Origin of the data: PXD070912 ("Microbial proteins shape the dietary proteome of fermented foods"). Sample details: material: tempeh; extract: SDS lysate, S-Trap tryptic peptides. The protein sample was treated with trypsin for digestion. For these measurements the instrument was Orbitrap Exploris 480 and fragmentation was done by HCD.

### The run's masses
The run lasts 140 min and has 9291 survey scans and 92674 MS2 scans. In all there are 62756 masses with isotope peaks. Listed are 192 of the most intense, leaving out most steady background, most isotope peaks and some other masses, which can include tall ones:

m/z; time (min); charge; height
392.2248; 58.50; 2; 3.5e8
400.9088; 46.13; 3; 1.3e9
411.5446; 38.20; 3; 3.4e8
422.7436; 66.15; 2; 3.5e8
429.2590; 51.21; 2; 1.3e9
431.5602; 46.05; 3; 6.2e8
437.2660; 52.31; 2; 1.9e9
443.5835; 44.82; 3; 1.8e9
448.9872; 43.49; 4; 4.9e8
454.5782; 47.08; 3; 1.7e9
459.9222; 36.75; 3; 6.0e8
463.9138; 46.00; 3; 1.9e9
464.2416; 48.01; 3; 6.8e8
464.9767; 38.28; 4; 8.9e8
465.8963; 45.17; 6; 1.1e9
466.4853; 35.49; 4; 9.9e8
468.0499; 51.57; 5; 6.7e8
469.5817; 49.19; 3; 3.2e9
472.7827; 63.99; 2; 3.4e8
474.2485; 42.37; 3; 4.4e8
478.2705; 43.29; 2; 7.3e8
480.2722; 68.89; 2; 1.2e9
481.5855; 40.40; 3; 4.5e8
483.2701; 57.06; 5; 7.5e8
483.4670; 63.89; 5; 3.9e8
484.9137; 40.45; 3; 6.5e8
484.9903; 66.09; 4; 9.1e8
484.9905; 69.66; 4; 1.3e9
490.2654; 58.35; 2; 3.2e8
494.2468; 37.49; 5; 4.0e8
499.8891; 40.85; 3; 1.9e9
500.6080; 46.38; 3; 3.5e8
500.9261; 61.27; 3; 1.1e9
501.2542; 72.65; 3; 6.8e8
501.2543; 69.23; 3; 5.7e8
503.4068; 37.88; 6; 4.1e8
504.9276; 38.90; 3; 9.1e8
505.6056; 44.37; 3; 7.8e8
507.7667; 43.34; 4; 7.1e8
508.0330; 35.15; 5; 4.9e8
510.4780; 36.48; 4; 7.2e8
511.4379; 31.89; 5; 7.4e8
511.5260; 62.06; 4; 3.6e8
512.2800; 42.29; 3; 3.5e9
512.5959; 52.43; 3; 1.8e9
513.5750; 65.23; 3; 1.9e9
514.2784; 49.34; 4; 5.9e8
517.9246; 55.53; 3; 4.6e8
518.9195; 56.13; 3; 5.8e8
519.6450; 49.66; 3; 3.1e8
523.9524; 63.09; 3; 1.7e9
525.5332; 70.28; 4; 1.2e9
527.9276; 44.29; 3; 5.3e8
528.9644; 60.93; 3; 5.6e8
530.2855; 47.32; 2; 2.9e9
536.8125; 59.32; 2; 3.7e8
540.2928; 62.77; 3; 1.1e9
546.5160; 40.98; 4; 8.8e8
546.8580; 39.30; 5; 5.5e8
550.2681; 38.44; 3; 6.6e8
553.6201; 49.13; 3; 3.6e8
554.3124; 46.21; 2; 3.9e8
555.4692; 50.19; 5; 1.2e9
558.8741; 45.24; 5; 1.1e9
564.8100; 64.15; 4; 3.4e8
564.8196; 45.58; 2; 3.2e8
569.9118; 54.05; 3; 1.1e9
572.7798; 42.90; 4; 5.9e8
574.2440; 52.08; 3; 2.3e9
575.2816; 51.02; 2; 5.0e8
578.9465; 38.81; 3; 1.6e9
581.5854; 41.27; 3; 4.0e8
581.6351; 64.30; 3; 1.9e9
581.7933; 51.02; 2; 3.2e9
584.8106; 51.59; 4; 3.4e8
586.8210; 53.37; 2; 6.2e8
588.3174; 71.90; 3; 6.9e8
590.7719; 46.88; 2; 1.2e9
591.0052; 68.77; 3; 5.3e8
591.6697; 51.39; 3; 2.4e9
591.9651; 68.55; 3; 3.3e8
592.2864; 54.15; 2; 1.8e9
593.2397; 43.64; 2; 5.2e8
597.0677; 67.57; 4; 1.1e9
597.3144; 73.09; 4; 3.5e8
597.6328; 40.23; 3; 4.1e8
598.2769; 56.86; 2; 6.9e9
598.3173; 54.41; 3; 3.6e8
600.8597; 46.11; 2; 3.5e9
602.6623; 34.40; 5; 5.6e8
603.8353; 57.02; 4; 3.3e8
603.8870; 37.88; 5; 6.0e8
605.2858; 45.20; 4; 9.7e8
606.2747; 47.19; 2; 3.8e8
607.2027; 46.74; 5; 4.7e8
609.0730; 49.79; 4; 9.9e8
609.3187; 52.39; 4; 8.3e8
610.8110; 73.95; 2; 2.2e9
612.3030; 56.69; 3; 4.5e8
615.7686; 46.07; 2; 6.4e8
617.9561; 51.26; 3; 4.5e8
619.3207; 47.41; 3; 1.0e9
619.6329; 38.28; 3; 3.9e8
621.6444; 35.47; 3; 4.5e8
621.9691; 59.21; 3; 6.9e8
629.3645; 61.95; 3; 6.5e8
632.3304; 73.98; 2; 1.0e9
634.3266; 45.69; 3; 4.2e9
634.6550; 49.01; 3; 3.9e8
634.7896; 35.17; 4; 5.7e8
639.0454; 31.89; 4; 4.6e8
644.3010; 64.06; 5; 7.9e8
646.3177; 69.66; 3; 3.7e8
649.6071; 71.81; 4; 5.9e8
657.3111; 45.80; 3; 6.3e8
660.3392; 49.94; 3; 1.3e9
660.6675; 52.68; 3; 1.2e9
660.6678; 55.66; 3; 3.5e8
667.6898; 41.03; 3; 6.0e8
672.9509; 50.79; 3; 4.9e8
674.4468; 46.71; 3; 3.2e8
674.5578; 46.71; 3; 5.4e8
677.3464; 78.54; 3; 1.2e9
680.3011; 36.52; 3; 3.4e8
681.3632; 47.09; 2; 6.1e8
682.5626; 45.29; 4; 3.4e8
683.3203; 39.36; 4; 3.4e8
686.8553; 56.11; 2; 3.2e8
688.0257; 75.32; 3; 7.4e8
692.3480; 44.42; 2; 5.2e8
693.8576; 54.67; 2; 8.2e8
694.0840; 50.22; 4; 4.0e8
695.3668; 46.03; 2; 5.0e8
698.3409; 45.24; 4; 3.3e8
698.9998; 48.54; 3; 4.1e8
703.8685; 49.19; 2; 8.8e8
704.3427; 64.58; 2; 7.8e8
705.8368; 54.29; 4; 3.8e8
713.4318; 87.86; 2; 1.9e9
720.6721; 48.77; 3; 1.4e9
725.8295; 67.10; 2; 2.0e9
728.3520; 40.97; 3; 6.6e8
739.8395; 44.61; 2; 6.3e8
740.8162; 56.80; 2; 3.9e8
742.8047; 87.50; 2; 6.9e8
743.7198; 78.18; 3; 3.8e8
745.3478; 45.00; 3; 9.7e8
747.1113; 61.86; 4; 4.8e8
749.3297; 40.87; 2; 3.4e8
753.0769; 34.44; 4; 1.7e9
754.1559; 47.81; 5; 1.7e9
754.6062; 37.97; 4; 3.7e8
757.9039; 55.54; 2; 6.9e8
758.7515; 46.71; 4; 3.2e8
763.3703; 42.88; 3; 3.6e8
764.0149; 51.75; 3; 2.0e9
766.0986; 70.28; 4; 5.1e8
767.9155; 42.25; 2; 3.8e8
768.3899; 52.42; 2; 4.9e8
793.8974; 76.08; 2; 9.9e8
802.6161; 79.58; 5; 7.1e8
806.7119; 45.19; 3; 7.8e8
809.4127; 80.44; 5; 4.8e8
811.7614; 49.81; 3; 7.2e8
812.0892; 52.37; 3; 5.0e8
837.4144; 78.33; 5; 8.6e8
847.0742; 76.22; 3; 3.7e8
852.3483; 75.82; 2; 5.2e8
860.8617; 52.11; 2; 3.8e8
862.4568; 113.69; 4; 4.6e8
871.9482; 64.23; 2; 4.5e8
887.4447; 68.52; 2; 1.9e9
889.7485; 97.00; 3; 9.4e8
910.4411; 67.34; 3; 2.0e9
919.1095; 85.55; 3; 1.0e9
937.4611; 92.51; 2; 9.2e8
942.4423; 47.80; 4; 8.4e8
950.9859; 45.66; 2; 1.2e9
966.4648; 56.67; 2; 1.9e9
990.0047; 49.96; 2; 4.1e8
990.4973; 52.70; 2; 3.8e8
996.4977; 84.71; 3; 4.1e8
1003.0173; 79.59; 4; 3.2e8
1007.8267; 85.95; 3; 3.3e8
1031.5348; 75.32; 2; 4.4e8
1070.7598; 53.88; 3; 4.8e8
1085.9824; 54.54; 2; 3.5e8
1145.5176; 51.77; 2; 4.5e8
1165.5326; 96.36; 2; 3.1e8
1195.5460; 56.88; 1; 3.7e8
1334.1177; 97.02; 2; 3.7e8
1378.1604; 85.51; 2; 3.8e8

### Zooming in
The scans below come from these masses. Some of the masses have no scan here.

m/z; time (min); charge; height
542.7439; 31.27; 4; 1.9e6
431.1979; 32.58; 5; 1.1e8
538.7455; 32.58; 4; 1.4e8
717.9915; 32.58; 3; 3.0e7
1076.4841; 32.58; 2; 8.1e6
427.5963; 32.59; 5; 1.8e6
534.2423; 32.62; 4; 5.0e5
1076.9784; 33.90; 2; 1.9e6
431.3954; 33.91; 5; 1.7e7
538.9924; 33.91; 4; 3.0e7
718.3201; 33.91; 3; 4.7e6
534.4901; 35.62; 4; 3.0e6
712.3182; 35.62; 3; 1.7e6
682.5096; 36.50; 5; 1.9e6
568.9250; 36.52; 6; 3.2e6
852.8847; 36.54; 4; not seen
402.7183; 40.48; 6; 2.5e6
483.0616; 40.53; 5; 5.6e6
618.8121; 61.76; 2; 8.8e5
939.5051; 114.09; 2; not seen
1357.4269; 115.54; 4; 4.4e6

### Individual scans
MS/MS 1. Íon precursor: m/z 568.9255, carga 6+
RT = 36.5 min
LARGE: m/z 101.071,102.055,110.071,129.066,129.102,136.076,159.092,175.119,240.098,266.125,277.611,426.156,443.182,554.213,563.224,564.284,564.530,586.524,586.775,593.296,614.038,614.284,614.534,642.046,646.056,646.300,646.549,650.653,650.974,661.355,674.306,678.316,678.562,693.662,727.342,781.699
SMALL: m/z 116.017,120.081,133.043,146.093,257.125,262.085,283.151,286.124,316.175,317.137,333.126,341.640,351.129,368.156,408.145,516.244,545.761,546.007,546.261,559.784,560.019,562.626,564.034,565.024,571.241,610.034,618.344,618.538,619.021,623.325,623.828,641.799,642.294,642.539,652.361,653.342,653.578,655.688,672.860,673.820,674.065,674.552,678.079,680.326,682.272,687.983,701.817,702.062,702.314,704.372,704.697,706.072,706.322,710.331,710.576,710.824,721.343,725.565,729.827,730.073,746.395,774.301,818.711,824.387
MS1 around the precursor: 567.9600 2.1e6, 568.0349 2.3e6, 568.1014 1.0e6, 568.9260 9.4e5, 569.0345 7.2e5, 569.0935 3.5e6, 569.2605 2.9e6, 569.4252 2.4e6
Rank 1: HQC(cam)QQQQQYTEGDKRVC(cam)LQSC(cam)DRYHR, fairly confident
Interpreted peaks: 101.071 imm(Q); 102.055 imm(E); 110.071 imm(H); 133.043 imm(C(cam)); 136.076 imm(Y); 175.119 y1; 266.125 b2; 277.611 b4++; 316.175 y4++; 333.126 b5-NH3++; 341.640 b5++; 408.145 b3-H2O; 426.156 b3; 554.213 b4; 593.296 y13+++; 650.653 y15+++; 682.272 b5; 693.662 y16+++; 727.342 y17+++; 781.699 y18+++; 824.387 y19+++

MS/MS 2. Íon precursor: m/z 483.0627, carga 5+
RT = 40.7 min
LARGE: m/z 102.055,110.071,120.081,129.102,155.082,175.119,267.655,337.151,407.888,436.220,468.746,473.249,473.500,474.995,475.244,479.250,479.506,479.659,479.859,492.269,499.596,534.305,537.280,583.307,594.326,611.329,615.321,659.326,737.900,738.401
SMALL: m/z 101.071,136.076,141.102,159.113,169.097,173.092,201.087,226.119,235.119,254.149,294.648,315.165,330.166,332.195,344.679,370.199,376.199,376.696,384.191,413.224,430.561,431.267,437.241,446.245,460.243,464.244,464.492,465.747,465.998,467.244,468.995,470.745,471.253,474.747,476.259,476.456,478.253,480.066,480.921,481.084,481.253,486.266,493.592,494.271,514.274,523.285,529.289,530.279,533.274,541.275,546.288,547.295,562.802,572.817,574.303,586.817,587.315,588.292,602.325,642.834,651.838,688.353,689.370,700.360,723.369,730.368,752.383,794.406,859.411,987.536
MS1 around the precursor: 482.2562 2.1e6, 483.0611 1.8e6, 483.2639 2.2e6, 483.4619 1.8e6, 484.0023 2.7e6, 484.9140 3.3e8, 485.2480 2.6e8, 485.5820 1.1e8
Rank 1: EAVKHFGPAPGVPHSHTKPYVR, fairly confident
Interpreted peaks: 102.055 a1; 110.071 imm(H); 120.081 imm(F); 136.076 imm(Y); 173.092 a2; 175.119 y1; 201.087 b2; 226.119 internal-GPA; 254.149 internal-PGV; 267.655 y4++; 376.199 b7-H2O++; 407.888 y10+++; 460.243 b9-H2O++; 479.659 parent-NH3^5; 479.859 parent-NH3^5 M+1; 492.269 y13+++; 494.271 y8++; 534.305 y4; 537.280 b11-H2O++; 546.288 b11++; 547.295 b5-H2O; 562.802 y9++; 586.817 b12-H2O++; 587.315 b12-H2O++ M+1; 602.325 y10-H2O++; 611.329 y10++; 688.353 internal-PHSHTK; 689.370 y12++; 737.900 y13++; 738.401 y13++ M+1; 987.536 y8

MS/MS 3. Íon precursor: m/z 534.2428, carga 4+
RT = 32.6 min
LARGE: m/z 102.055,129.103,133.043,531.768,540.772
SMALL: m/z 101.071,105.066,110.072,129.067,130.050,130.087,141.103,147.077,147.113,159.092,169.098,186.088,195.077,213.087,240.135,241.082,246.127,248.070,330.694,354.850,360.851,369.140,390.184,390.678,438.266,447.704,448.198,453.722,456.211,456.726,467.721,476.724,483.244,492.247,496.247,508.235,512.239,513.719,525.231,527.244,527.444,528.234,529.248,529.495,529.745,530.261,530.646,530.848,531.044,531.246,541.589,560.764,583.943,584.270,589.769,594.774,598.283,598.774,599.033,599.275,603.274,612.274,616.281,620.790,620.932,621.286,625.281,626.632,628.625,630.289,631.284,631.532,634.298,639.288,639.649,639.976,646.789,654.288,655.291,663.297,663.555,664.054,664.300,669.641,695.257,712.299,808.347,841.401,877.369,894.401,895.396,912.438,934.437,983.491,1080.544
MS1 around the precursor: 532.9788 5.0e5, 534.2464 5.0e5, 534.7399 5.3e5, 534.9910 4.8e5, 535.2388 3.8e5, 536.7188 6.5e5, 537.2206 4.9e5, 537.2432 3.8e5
Rank 1: ANT(-h2o)HQC(cam)LSC(cam)PAASRPGC(cam)HK, tentative; alternatively ANTHQC(cam)LS(-h2o)C(cam)PAASRPGC(cam)HK, doubtful
The peaks do not settle the modification site.
Interpreted peaks for the first candidate: 101.071 imm(Q); 110.072 imm(H); 129.103 y1-H2O; 130.087 y1-NH3; 133.043 imm(C(cam)); 147.113 y1; 186.088 b2; 240.135 internal-PAA; 360.851 y10+++; 447.704 b8++; 456.726 y8++; 483.244 y9-H2O++; 492.247 y9++; 529.745 parent-H2O++++; 531.768 y10-H2O++; 540.772 y10++; 598.283 y5; 612.274 y11-NH3++; 620.790 y11++; 621.286 y11++ M+1; 655.291 y12-H2O++; 663.297 b18+++; 664.300 y12++; 841.401 y7; 877.369 b8-NH3; 894.401 b8; 912.438 y8; 983.491 y9; 1080.544 y10

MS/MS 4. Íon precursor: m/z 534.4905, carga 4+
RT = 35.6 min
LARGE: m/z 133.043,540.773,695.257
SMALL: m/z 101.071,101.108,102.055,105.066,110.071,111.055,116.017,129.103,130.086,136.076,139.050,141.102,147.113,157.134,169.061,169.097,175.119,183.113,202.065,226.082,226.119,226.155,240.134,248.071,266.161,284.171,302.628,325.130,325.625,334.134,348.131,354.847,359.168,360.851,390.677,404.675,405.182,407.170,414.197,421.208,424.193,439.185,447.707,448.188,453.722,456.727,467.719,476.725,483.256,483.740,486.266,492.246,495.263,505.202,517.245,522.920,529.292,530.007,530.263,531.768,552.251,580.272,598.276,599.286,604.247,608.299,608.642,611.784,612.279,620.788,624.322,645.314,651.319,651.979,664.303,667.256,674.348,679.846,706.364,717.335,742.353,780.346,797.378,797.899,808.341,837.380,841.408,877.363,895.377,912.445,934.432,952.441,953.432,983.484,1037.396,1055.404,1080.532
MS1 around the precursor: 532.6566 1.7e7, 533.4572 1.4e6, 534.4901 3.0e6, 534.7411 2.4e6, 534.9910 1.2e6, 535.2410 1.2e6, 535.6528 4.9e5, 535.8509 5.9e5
Rank 1: none found

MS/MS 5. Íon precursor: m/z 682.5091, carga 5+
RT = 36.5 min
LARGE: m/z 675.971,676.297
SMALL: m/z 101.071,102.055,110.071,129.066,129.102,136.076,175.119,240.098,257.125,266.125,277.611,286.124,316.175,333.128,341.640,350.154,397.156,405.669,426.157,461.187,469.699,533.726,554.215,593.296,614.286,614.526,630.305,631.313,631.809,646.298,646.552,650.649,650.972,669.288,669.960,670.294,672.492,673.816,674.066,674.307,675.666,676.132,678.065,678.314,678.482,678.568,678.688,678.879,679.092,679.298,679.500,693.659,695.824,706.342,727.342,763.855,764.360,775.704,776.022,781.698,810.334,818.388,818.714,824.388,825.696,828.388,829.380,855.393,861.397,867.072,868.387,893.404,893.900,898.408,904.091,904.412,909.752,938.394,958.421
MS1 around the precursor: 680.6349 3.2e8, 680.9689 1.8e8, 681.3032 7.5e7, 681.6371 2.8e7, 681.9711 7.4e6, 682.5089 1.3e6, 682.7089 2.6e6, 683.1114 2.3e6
Same neutral mass as scan 1, at another charge and at about the same time. The peaks in common include that scan's y1, y4++, y13+++, y15+++, y16+++, y17+++, y18+++ and y19+++.
Rank 1: HQC(cam)QQQQQYTEGDKRVC(cam)LQSC(cam)DRYHR, confident
Interpreted peaks: 101.071 imm(Q); 102.055 imm(E); 110.071 imm(H); 136.076 imm(Y); 175.119 y1; 266.125 b2; 277.611 b4++; 316.175 y4++; 333.128 b5-NH3++; 341.640 b5++; 397.156 b6-NH3++; 405.669 b6++; 426.157 b3; 461.187 b7-NH3++; 469.699 b7++; 533.726 b8++; 554.215 b4; 593.296 y13+++; 650.649 y15+++; 693.659 y16+++; 727.342 y17+++; 781.698 y18+++; 810.334 b6; 824.388 y19+++; 867.072 y20+++; 909.752 y21+++; 938.394 b7; 958.421 b15++

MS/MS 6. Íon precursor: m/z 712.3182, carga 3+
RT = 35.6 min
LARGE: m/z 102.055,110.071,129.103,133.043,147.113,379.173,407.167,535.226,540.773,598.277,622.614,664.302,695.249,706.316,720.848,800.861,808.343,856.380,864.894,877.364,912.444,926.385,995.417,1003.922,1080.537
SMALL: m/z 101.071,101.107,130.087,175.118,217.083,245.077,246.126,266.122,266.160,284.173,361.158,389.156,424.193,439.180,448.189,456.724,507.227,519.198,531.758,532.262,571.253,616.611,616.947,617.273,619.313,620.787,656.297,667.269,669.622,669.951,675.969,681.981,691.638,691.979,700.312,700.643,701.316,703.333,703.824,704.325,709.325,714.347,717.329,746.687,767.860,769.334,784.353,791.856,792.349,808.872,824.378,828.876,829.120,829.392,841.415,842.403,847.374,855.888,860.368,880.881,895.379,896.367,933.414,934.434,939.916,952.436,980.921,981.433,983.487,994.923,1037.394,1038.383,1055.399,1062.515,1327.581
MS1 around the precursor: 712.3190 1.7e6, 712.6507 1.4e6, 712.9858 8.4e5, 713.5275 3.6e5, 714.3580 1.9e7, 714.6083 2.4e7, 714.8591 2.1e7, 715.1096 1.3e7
Rank 1: AN(-nh3)THQC(cam)LSC(cam)PAASRPGC(cam)HK, leaning; alternatively ANTHQ(-nh3)C(cam)LSC(cam)PAASRPGC(cam)HK, doubtful
The peaks do not settle the modification site.
Interpreted peaks for the first candidate: 101.071 imm(Q); 101.107 imm(K); 110.071 imm(H); 129.103 y1-H2O; 130.087 y1-NH3; 133.043 imm(C(cam)); 147.113 y1; 266.122 internal-HQ; 266.160 y2-H2O; 284.173 y2; 379.173 a4; 389.156 b4-H2O; 407.167 b4; 439.180 b8-H2O++; 448.189 b8++; 456.724 y8++; 519.198 b9-H2O++; 531.758 y10-H2O++; 532.262 y10-NH3++; 535.226 b5; 540.773 y10++; 598.277 y5; 620.787 y11++; 622.614 y16+++; 656.297 y17+++; 664.302 y12++; 695.249 b6; 706.316 parent-H2O+++; 720.848 y13++; 769.334 b14++; 791.856 y14-H2O++; 792.349 y14-NH3++; 800.861 y14++; 808.343 b7; 808.872 b15-H2O++; 824.378 y7-NH3; 841.415 y7; 855.888 y15-H2O++; 856.380 y15-NH3++; 864.894 y15++; 877.364 b8-H2O; 895.379 b8; 912.444 y8; 926.385 b17++; 933.414 y16++; 983.487 y9; 994.923 b18++; 995.417 b18++ M+1; 1037.394 b9-H2O; 1038.383 b9-NH3; 1055.399 b9; 1062.515 y10-H2O; 1080.537 y10; 1327.581 y12

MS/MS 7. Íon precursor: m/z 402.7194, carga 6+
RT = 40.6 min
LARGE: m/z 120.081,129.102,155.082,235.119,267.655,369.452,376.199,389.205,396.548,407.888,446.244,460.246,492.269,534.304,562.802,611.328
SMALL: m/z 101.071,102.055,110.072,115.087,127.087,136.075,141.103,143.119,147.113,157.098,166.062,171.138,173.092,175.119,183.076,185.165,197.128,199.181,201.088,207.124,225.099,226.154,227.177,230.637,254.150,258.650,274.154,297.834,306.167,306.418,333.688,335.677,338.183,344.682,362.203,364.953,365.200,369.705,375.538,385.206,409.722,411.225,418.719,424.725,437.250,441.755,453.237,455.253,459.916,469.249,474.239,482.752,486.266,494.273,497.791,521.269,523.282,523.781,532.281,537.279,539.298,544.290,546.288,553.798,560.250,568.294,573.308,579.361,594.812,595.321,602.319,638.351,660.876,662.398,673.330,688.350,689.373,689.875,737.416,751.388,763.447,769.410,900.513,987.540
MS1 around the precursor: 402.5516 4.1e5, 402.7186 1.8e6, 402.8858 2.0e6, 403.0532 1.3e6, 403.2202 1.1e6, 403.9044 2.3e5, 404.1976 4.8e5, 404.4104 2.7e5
Same neutral mass as scan 2, in a different charge state and at about the same time. The peaks in common include that scan's y4++, y8, y8++, y9++, y10++, y10+++, y12++ and y13+++.
Rank 1: EAVKHFGPAPGVPHSHTKPYVR, confident
Interpreted peaks: 102.055 a1; 110.072 imm(H); 120.081 imm(F); 127.087 internal-GP-CO; 129.102 internal-GV-CO; 136.075 imm(Y); 155.082 internal-GP; 157.098 internal-GV; 173.092 a2; 175.119 y1; 183.076 b2-H2O; 197.128 internal-VP; 201.088 b2; 207.124 internal-PH-CO; 225.099 internal-HS; 226.154 internal-KP; 235.119 internal-PH; 254.150 internal-PGV; 267.655 y4++; 274.154 b5-H2O++; 375.538 y9+++; 376.199 b7-H2O++; 385.206 b7++; 407.888 y10+++; 411.225 b4-NH3; 424.725 b8-H2O++; 437.250 y3; 441.755 y7-H2O++; 459.916 y12+++; 460.246 b9-H2O++; 469.249 b9++; 492.269 y13+++; 494.273 y8++; 534.304 y4; 537.279 b11-H2O++; 546.288 b11++; 553.798 y9-H2O++; 562.802 y9++; 602.319 y10-H2O++; 611.328 y10++; 662.398 y5; 688.350 internal-PHSHTK; 689.373 y12++; 689.875 y12++ M+1; 751.388 b7-H2O; 763.447 y6; 900.513 y7; 987.540 y8

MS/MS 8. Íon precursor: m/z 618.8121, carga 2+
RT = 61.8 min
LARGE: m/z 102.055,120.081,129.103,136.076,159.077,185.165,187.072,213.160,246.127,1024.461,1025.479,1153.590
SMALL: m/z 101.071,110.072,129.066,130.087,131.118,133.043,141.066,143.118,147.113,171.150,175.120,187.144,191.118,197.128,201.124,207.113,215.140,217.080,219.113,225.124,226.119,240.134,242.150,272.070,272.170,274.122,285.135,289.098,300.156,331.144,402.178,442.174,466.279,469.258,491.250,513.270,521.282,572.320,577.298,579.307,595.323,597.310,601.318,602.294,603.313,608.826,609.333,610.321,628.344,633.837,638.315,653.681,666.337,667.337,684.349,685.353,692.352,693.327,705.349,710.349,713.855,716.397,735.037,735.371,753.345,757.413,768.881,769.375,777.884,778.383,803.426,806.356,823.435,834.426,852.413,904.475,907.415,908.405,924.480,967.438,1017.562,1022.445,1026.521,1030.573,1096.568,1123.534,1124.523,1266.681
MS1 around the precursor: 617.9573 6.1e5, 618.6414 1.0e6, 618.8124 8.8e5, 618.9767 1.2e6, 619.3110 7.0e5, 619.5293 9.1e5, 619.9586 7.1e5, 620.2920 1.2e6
Rank 1: LVGDVDFGEASK, confident
Interpreted peaks: 102.055 imm(E); 120.081 imm(F); 129.103 y1-H2O; 130.087 y1-NH3; 147.113 y1; 185.165 a2; 213.160 b2; 491.250 y5; 638.315 y6; 753.345 y7; 852.413 y8; 967.438 y9; 1024.461 y10; 1123.534 y11

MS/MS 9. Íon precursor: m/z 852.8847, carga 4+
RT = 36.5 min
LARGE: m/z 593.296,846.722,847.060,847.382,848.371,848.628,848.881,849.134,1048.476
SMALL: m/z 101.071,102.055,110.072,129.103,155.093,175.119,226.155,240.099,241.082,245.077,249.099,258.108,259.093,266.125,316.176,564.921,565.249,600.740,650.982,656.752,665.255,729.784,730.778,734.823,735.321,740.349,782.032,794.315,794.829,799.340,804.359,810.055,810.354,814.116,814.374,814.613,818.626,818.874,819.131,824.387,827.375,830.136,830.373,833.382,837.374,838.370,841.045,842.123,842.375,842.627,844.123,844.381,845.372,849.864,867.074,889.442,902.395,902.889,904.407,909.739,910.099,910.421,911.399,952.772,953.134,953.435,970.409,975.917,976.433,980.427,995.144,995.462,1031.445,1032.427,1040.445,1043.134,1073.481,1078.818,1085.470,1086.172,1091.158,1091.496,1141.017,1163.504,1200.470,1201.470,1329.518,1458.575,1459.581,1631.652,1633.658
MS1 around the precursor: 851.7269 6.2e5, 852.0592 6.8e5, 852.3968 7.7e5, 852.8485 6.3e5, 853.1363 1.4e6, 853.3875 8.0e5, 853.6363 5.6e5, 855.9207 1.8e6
The same neutral mass as scan 1, at another charge and at about the same time. Recurring here: scan 1's b2, y1, y4++, y13+++ and y19+++.
Rank 1: HQC(cam)QQQQQYTEGDKRVC(cam)LQSC(cam)DRYHR, fairly confident
Interpreted peaks: 101.071 imm(Q); 102.055 imm(E); 110.072 imm(H); 175.119 y1; 249.099 b2-NH3; 266.125 b2; 316.176 y4++; 593.296 y13+++; 665.255 b5-NH3; 818.626 y25++++; 818.874 y25++++ M+1; 819.131 y25++++ M+2; 824.387 y19+++; 848.371 parent-H2O++++; 848.628 parent-NH3++++; 848.881 parent-NH3++++ M+1; 849.134 parent-NH3++++ M+2; 867.074 y20+++; 889.442 y13++; 995.144 y23+++; 1048.476 y24+++; 1078.818 b25+++; 1091.158 y25+++; 1091.496 y25+++ M+1; 1631.652 b13

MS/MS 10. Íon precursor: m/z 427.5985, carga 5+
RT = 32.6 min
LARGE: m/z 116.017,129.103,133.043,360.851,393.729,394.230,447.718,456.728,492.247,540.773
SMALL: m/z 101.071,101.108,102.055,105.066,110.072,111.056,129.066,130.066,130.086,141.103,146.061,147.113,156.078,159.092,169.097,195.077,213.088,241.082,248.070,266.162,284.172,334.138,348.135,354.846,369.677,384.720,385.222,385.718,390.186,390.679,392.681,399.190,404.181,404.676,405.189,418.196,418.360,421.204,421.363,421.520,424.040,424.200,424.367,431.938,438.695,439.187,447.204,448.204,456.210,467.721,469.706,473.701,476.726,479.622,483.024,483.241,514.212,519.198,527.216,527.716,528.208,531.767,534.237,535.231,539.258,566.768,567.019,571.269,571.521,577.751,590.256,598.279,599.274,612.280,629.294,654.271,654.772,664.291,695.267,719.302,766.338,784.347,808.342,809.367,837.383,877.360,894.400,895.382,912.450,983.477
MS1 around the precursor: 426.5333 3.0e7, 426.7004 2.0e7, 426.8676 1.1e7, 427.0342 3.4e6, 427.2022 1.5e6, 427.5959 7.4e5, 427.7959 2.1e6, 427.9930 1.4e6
Rank 1: ANT(-h2o)HQC(cam)LSC(cam)PAASRPGC(cam)HK, tentative; alternatively ANTHQC(cam)LS(-h2o)C(cam)PAASRPGC(cam)HK, doubtful
The peaks do not settle the modification site.
Interpreted peaks for the first candidate: 101.071 imm(Q); 101.108 imm(K); 110.072 imm(H); 129.103 y1-H2O; 130.086 y1-NH3; 133.043 imm(C(cam)); 141.103 internal-PA-CO; 147.113 y1; 169.097 internal-PA; 248.070 internal-SC(cam); 266.162 y2-H2O; 284.172 y2; 360.851 y10+++; 404.181 b7++; 421.204 y7++; 438.695 b8-H2O++; 439.187 b8-NH3++; 447.718 y8-H2O++; 456.728 y8++; 483.241 y9-H2O++; 492.247 y9++; 519.198 b9-NH3++; 527.716 b9++; 531.767 y10-H2O++; 534.237 b5; 540.773 y10++; 598.279 y5; 612.280 y11-NH3++; 877.360 b8-NH3; 894.400 b8; 912.450 y8; 983.477 y9

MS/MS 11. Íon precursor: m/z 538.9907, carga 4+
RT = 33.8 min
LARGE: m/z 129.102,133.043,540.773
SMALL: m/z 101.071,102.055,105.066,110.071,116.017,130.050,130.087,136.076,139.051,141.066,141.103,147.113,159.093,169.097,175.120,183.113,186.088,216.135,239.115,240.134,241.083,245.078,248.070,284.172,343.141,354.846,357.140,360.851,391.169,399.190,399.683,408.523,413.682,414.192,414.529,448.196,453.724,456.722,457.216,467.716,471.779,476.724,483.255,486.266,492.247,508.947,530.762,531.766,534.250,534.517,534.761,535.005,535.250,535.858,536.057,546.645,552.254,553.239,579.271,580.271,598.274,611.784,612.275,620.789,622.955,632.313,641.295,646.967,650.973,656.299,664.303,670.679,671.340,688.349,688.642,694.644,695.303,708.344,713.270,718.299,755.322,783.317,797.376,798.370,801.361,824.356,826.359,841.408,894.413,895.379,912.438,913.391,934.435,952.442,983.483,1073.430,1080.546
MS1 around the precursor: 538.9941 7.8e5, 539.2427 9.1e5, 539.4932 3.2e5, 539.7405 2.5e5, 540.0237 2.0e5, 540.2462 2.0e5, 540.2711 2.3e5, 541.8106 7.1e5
Rank 1: ANTHQ(deam)C(cam)LSC(cam)PAASRPGC(cam)HK, tentative; alternatively AN(deam)THQC(cam)LSC(cam)PAASRPGC(cam)HK, tentative
The peaks do not settle the modification site.
Interpreted peaks for the first candidate: 110.071 imm(H); 129.102 y1-H2O; 130.087 y1-NH3; 133.043 imm(C(cam)); 141.103 internal-PA-CO; 147.113 y1; 169.097 internal-PA; 186.088 b2; 239.115 internal-TH; 240.134 internal-PAA; 248.070 internal-SC(cam); 284.172 y2; 357.140 b6++; 360.851 y10+++; 413.682 b7++; 414.192 y11+++; 414.529 y11+++ M+1; 448.196 b8-H2O++; 456.722 y8++; 492.247 y9++; 531.766 y10-H2O++; 534.250 y14+++; 540.773 y10++; 553.239 b5; 598.274 y5; 611.784 y11-H2O++; 612.275 y11-NH3++; 620.789 y11++; 622.955 y16+++; 664.303 y12++; 694.644 y18+++; 713.270 b6; 826.359 b7; 841.408 y7; 895.379 b8-H2O; 912.438 y8; 913.391 b8; 983.483 y9; 1073.430 b9; 1080.546 y10

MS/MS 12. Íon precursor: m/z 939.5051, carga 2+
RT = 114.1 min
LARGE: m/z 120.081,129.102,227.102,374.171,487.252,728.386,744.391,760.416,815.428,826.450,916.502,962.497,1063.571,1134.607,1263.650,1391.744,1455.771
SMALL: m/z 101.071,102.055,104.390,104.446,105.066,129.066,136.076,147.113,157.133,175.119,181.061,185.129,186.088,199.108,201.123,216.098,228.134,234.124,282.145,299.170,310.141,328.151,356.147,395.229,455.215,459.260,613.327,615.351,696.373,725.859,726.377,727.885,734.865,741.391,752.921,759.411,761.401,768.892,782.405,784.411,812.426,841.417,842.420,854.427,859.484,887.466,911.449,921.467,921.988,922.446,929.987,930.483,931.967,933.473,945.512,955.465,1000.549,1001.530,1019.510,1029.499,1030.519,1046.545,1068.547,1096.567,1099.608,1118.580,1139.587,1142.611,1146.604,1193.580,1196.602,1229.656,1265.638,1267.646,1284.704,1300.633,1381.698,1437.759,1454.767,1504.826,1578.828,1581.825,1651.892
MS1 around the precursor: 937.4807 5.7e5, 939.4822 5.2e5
Rank 1: PEFLKEAFGVNMQIVR, confident
Interpreted peaks: 101.071 imm(Q); 102.055 imm(E); 120.081 imm(F); 175.119 y1; 199.108 a2; 227.102 b2; 374.171 b3; 459.260 a4; 487.252 b4; 615.351 b5; 696.373 y12++; 726.377 b6-H2O; 744.391 b6; 752.921 y13++; 760.416 y6; 815.428 b7; 826.450 y14++; 859.484 y7; 916.502 y8; 962.497 b8; 1019.510 b9; 1046.545 y9-NH3; 1063.571 y9; 1118.580 b10; 1134.607 y10; 1263.650 y11; 1391.744 y12; 1504.826 y13; 1651.892 y14

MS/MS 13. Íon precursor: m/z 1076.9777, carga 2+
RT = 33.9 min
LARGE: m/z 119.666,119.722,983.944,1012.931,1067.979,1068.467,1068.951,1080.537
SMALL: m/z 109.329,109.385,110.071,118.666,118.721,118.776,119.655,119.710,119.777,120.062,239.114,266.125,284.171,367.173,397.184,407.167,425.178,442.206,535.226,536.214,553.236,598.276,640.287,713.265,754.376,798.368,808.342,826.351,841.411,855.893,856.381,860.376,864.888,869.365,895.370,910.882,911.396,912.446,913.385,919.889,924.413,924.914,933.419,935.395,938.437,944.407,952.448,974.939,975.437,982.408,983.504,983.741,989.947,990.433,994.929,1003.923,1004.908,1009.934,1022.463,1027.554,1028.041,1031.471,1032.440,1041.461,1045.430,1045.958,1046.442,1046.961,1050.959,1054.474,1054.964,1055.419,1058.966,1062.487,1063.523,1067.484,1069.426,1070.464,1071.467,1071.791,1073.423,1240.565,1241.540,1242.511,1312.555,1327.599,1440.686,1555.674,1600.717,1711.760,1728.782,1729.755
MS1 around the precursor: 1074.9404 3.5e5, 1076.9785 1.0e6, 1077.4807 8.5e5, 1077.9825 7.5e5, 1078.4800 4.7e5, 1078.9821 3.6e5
Rank 1: AN(deam)THQC(cam)LSC(cam)PAASRPGC(cam)HK, confident
Interpreted peaks: 110.071 imm(H); 239.114 internal-TH; 266.125 internal-HQ; 284.171 y2; 367.173 internal-THQ; 397.184 a4; 407.167 b4-H2O; 425.178 b4; 535.226 b5-H2O; 536.214 b5-NH3; 553.236 b5; 598.276 y5; 713.265 b6; 754.376 y6; 808.342 b7-H2O; 826.351 b7; 841.411 y7; 855.893 y15-H2O++; 856.381 y15-NH3++; 864.888 y15++; 895.370 b8-H2O; 912.446 y8; 913.385 b8; 924.413 y16-H2O++; 924.914 y16-NH3++; 933.419 y16++; 935.395 b17++; 974.939 y17-H2O++; 975.437 y17-NH3++; 983.944 y17++; 1003.923 b18++; 1041.461 y18++; 1067.979 parent-H2O++; 1068.467 parent-NH3++; 1073.423 b9; 1080.537 y10; 1240.565 y11; 1327.599 y12; 1440.686 y13; 1555.674 b14; 1600.717 y14; 1711.760 y15-NH3; 1728.782 y15

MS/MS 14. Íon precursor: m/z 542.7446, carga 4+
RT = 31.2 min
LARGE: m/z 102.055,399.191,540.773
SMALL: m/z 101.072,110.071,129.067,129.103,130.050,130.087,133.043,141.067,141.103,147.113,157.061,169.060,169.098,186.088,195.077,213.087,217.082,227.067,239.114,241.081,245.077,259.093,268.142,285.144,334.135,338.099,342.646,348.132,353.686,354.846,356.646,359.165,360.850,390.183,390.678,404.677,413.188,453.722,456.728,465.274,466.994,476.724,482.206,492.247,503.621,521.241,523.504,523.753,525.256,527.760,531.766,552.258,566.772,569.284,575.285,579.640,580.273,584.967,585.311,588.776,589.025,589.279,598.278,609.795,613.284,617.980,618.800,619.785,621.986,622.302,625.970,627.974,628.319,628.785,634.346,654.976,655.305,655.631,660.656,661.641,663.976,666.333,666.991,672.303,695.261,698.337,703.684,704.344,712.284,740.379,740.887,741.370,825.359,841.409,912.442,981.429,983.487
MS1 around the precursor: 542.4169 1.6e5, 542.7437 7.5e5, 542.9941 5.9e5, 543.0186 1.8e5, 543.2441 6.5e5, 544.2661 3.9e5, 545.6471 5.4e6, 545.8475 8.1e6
Against scan 13, the neutral mass is about 15.01 Da heavier. The peaks in common include scan 13's y5, y7 and y8.
Rank 1: ANTHQC(cam)LSC(cam)P(ox)AASRPGC(cam)HK, tentative
Interpreted peaks: 101.072 imm(Q); 110.071 imm(H); 129.103 y1-H2O; 130.087 y1-NH3; 133.043 imm(C(cam)); 147.113 y1; 169.060 b2-NH3; 186.088 b2; 348.132 b6-NH3++; 356.646 b6++; 404.677 b7-NH3++; 413.188 b7++; 456.728 y8++; 492.247 y9++; 552.258 b5; 598.278 y5; 619.785 y11-H2O++; 628.785 y11++; 672.303 y12++; 695.261 b6-NH3; 712.284 b6; 841.409 y7; 912.442 y8; 983.487 y9

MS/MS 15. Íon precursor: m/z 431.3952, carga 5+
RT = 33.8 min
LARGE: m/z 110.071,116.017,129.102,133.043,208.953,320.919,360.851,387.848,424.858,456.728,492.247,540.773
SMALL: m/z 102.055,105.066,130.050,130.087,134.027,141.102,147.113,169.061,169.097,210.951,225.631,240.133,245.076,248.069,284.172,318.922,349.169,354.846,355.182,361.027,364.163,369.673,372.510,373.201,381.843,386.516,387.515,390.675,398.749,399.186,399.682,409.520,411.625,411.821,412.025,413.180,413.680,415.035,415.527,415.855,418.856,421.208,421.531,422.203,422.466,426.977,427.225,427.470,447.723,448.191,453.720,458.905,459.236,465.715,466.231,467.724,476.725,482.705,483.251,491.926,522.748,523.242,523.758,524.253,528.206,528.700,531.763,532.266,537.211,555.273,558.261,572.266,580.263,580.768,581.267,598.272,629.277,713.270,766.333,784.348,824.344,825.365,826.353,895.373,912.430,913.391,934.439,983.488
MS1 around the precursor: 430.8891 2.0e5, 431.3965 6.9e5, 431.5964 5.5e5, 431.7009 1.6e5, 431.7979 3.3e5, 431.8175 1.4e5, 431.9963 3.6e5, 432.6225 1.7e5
Same neutral mass as scan 13, in a different charge state and at about the same time. The peaks in common include scan 13's b6, b7, b8, y2 and y5.
Rank 1: AN(deam)THQC(cam)LSC(cam)PAASRPGC(cam)HK, tentative; alternatively ANTHQ(deam)C(cam)LSC(cam)PAASRPGC(cam)HK, tentative
The peaks do not settle the modification site.
Interpreted peaks for the first candidate: 110.071 imm(H); 129.102 y1-H2O; 130.087 y1-NH3; 133.043 imm(C(cam)); 147.113 y1; 169.061 b2-H2O; 240.133 internal-PAA; 284.172 y2; 360.851 y10+++; 413.680 b7++; 421.208 y7++; 447.723 y8-H2O++; 448.191 b8-H2O++; 456.728 y8++; 492.247 y9++; 528.206 b9-H2O++; 528.700 b9-NH3++; 531.763 y10-H2O++; 532.266 y10-NH3++; 537.211 b9++; 540.773 y10++; 598.272 y5; 713.270 b6; 826.353 b7; 895.373 b8-H2O; 913.391 b8; 983.488 y9

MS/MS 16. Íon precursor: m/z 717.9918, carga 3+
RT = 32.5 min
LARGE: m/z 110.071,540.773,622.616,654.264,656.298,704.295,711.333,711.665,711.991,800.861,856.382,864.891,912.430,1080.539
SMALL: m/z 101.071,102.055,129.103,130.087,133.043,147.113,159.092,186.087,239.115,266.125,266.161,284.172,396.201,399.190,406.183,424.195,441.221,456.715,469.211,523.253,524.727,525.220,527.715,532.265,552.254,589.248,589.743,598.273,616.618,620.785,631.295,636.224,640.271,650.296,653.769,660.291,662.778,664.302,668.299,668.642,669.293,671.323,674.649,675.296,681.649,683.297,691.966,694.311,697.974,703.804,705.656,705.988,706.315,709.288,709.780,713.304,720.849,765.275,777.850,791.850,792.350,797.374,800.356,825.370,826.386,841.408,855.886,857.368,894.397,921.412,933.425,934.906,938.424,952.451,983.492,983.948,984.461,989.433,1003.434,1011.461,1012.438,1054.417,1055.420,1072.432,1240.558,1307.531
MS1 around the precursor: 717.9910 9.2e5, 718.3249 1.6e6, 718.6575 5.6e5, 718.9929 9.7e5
Compared with scan 13, the neutral mass is about 0.99 Da lighter. Recurring here: that scan's y2, y5, y7, y10, y11, y15++, y16++ and y17++. Moved by the same mass, divided by the ion's charge: that scan's b4 to 424.195, b5 to 552.254, b7 to 825.370, b9 to 1072.432, b17++ to 934.906.
Rank 1: ANTHQC(cam)LSC(cam)PAASRPGC(cam)HK, confident
Interpreted peaks: 101.071 imm(Q); 110.071 imm(H); 129.103 y1-H2O; 130.087 y1-NH3; 133.043 imm(C(cam)); 147.113 y1; 186.087 b2; 239.115 internal-TH; 266.125 internal-HQ; 266.161 y2-H2O; 284.172 y2; 396.201 a4; 406.183 b4-H2O; 424.195 b4; 527.715 b9-H2O++; 532.265 y10-NH3++; 540.773 y10++; 552.254 b5; 598.273 y5; 620.785 y11++; 622.616 y16+++; 656.298 y17+++; 664.302 y12++; 694.311 y18+++; 711.991 parent-H2O+++; 720.849 y13++; 777.850 b14++; 791.850 y14-H2O++; 792.350 y14-NH3++; 797.374 a7; 800.861 y14++; 825.370 b7; 826.386 b15++; 841.408 y7; 855.886 y15-H2O++; 856.382 y15-NH3++; 864.891 y15++; 894.397 b8-H2O; 933.425 y16++; 934.906 b17++; 983.492 y9; 983.948 y17++; 1003.434 b18++; 1054.417 b9-H2O; 1055.420 b9-H2O M+1; 1072.432 b9; 1080.539 y10; 1240.558 y11

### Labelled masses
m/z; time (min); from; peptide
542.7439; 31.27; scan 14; ANTHQC(cam)LSC(cam)P(ox)AASRPGC(cam)HK (uncertain)
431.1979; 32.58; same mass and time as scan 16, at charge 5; ANTHQC(cam)LSC(cam)PAASRPGC(cam)HK
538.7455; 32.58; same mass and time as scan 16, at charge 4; ANTHQC(cam)LSC(cam)PAASRPGC(cam)HK
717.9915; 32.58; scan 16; ANTHQC(cam)LSC(cam)PAASRPGC(cam)HK
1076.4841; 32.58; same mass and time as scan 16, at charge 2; ANTHQC(cam)LSC(cam)PAASRPGC(cam)HK
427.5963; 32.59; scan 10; ANT(-h2o)HQC(cam)LSC(cam)PAASRPGC(cam)HK (site uncertain)
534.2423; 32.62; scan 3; ANT(-h2o)HQC(cam)LSC(cam)PAASRPGC(cam)HK (site uncertain)
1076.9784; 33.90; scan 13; AN(deam)THQC(cam)LSC(cam)PAASRPGC(cam)HK
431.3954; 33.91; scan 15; AN(deam)THQC(cam)LSC(cam)PAASRPGC(cam)HK (site uncertain)
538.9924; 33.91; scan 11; ANTHQ(deam)C(cam)LSC(cam)PAASRPGC(cam)HK (site uncertain)
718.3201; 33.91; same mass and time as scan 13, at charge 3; AN(deam)THQC(cam)LSC(cam)PAASRPGC(cam)HK
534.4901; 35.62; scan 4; unlabelled
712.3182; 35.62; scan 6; AN(-nh3)THQC(cam)LSC(cam)PAASRPGC(cam)HK (uncertain)
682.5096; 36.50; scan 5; HQC(cam)QQQQQYTEGDKRVC(cam)LQSC(cam)DRYHR
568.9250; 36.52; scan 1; HQC(cam)QQQQQYTEGDKRVC(cam)LQSC(cam)DRYHR
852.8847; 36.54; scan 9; HQC(cam)QQQQQYTEGDKRVC(cam)LQSC(cam)DRYHR
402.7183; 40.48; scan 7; EAVKHFGPAPGVPHSHTKPYVR
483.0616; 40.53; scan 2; EAVKHFGPAPGVPHSHTKPYVR
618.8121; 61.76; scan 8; LVGDVDFGEASK
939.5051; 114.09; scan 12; PEFLKEAFGVNMQIVR
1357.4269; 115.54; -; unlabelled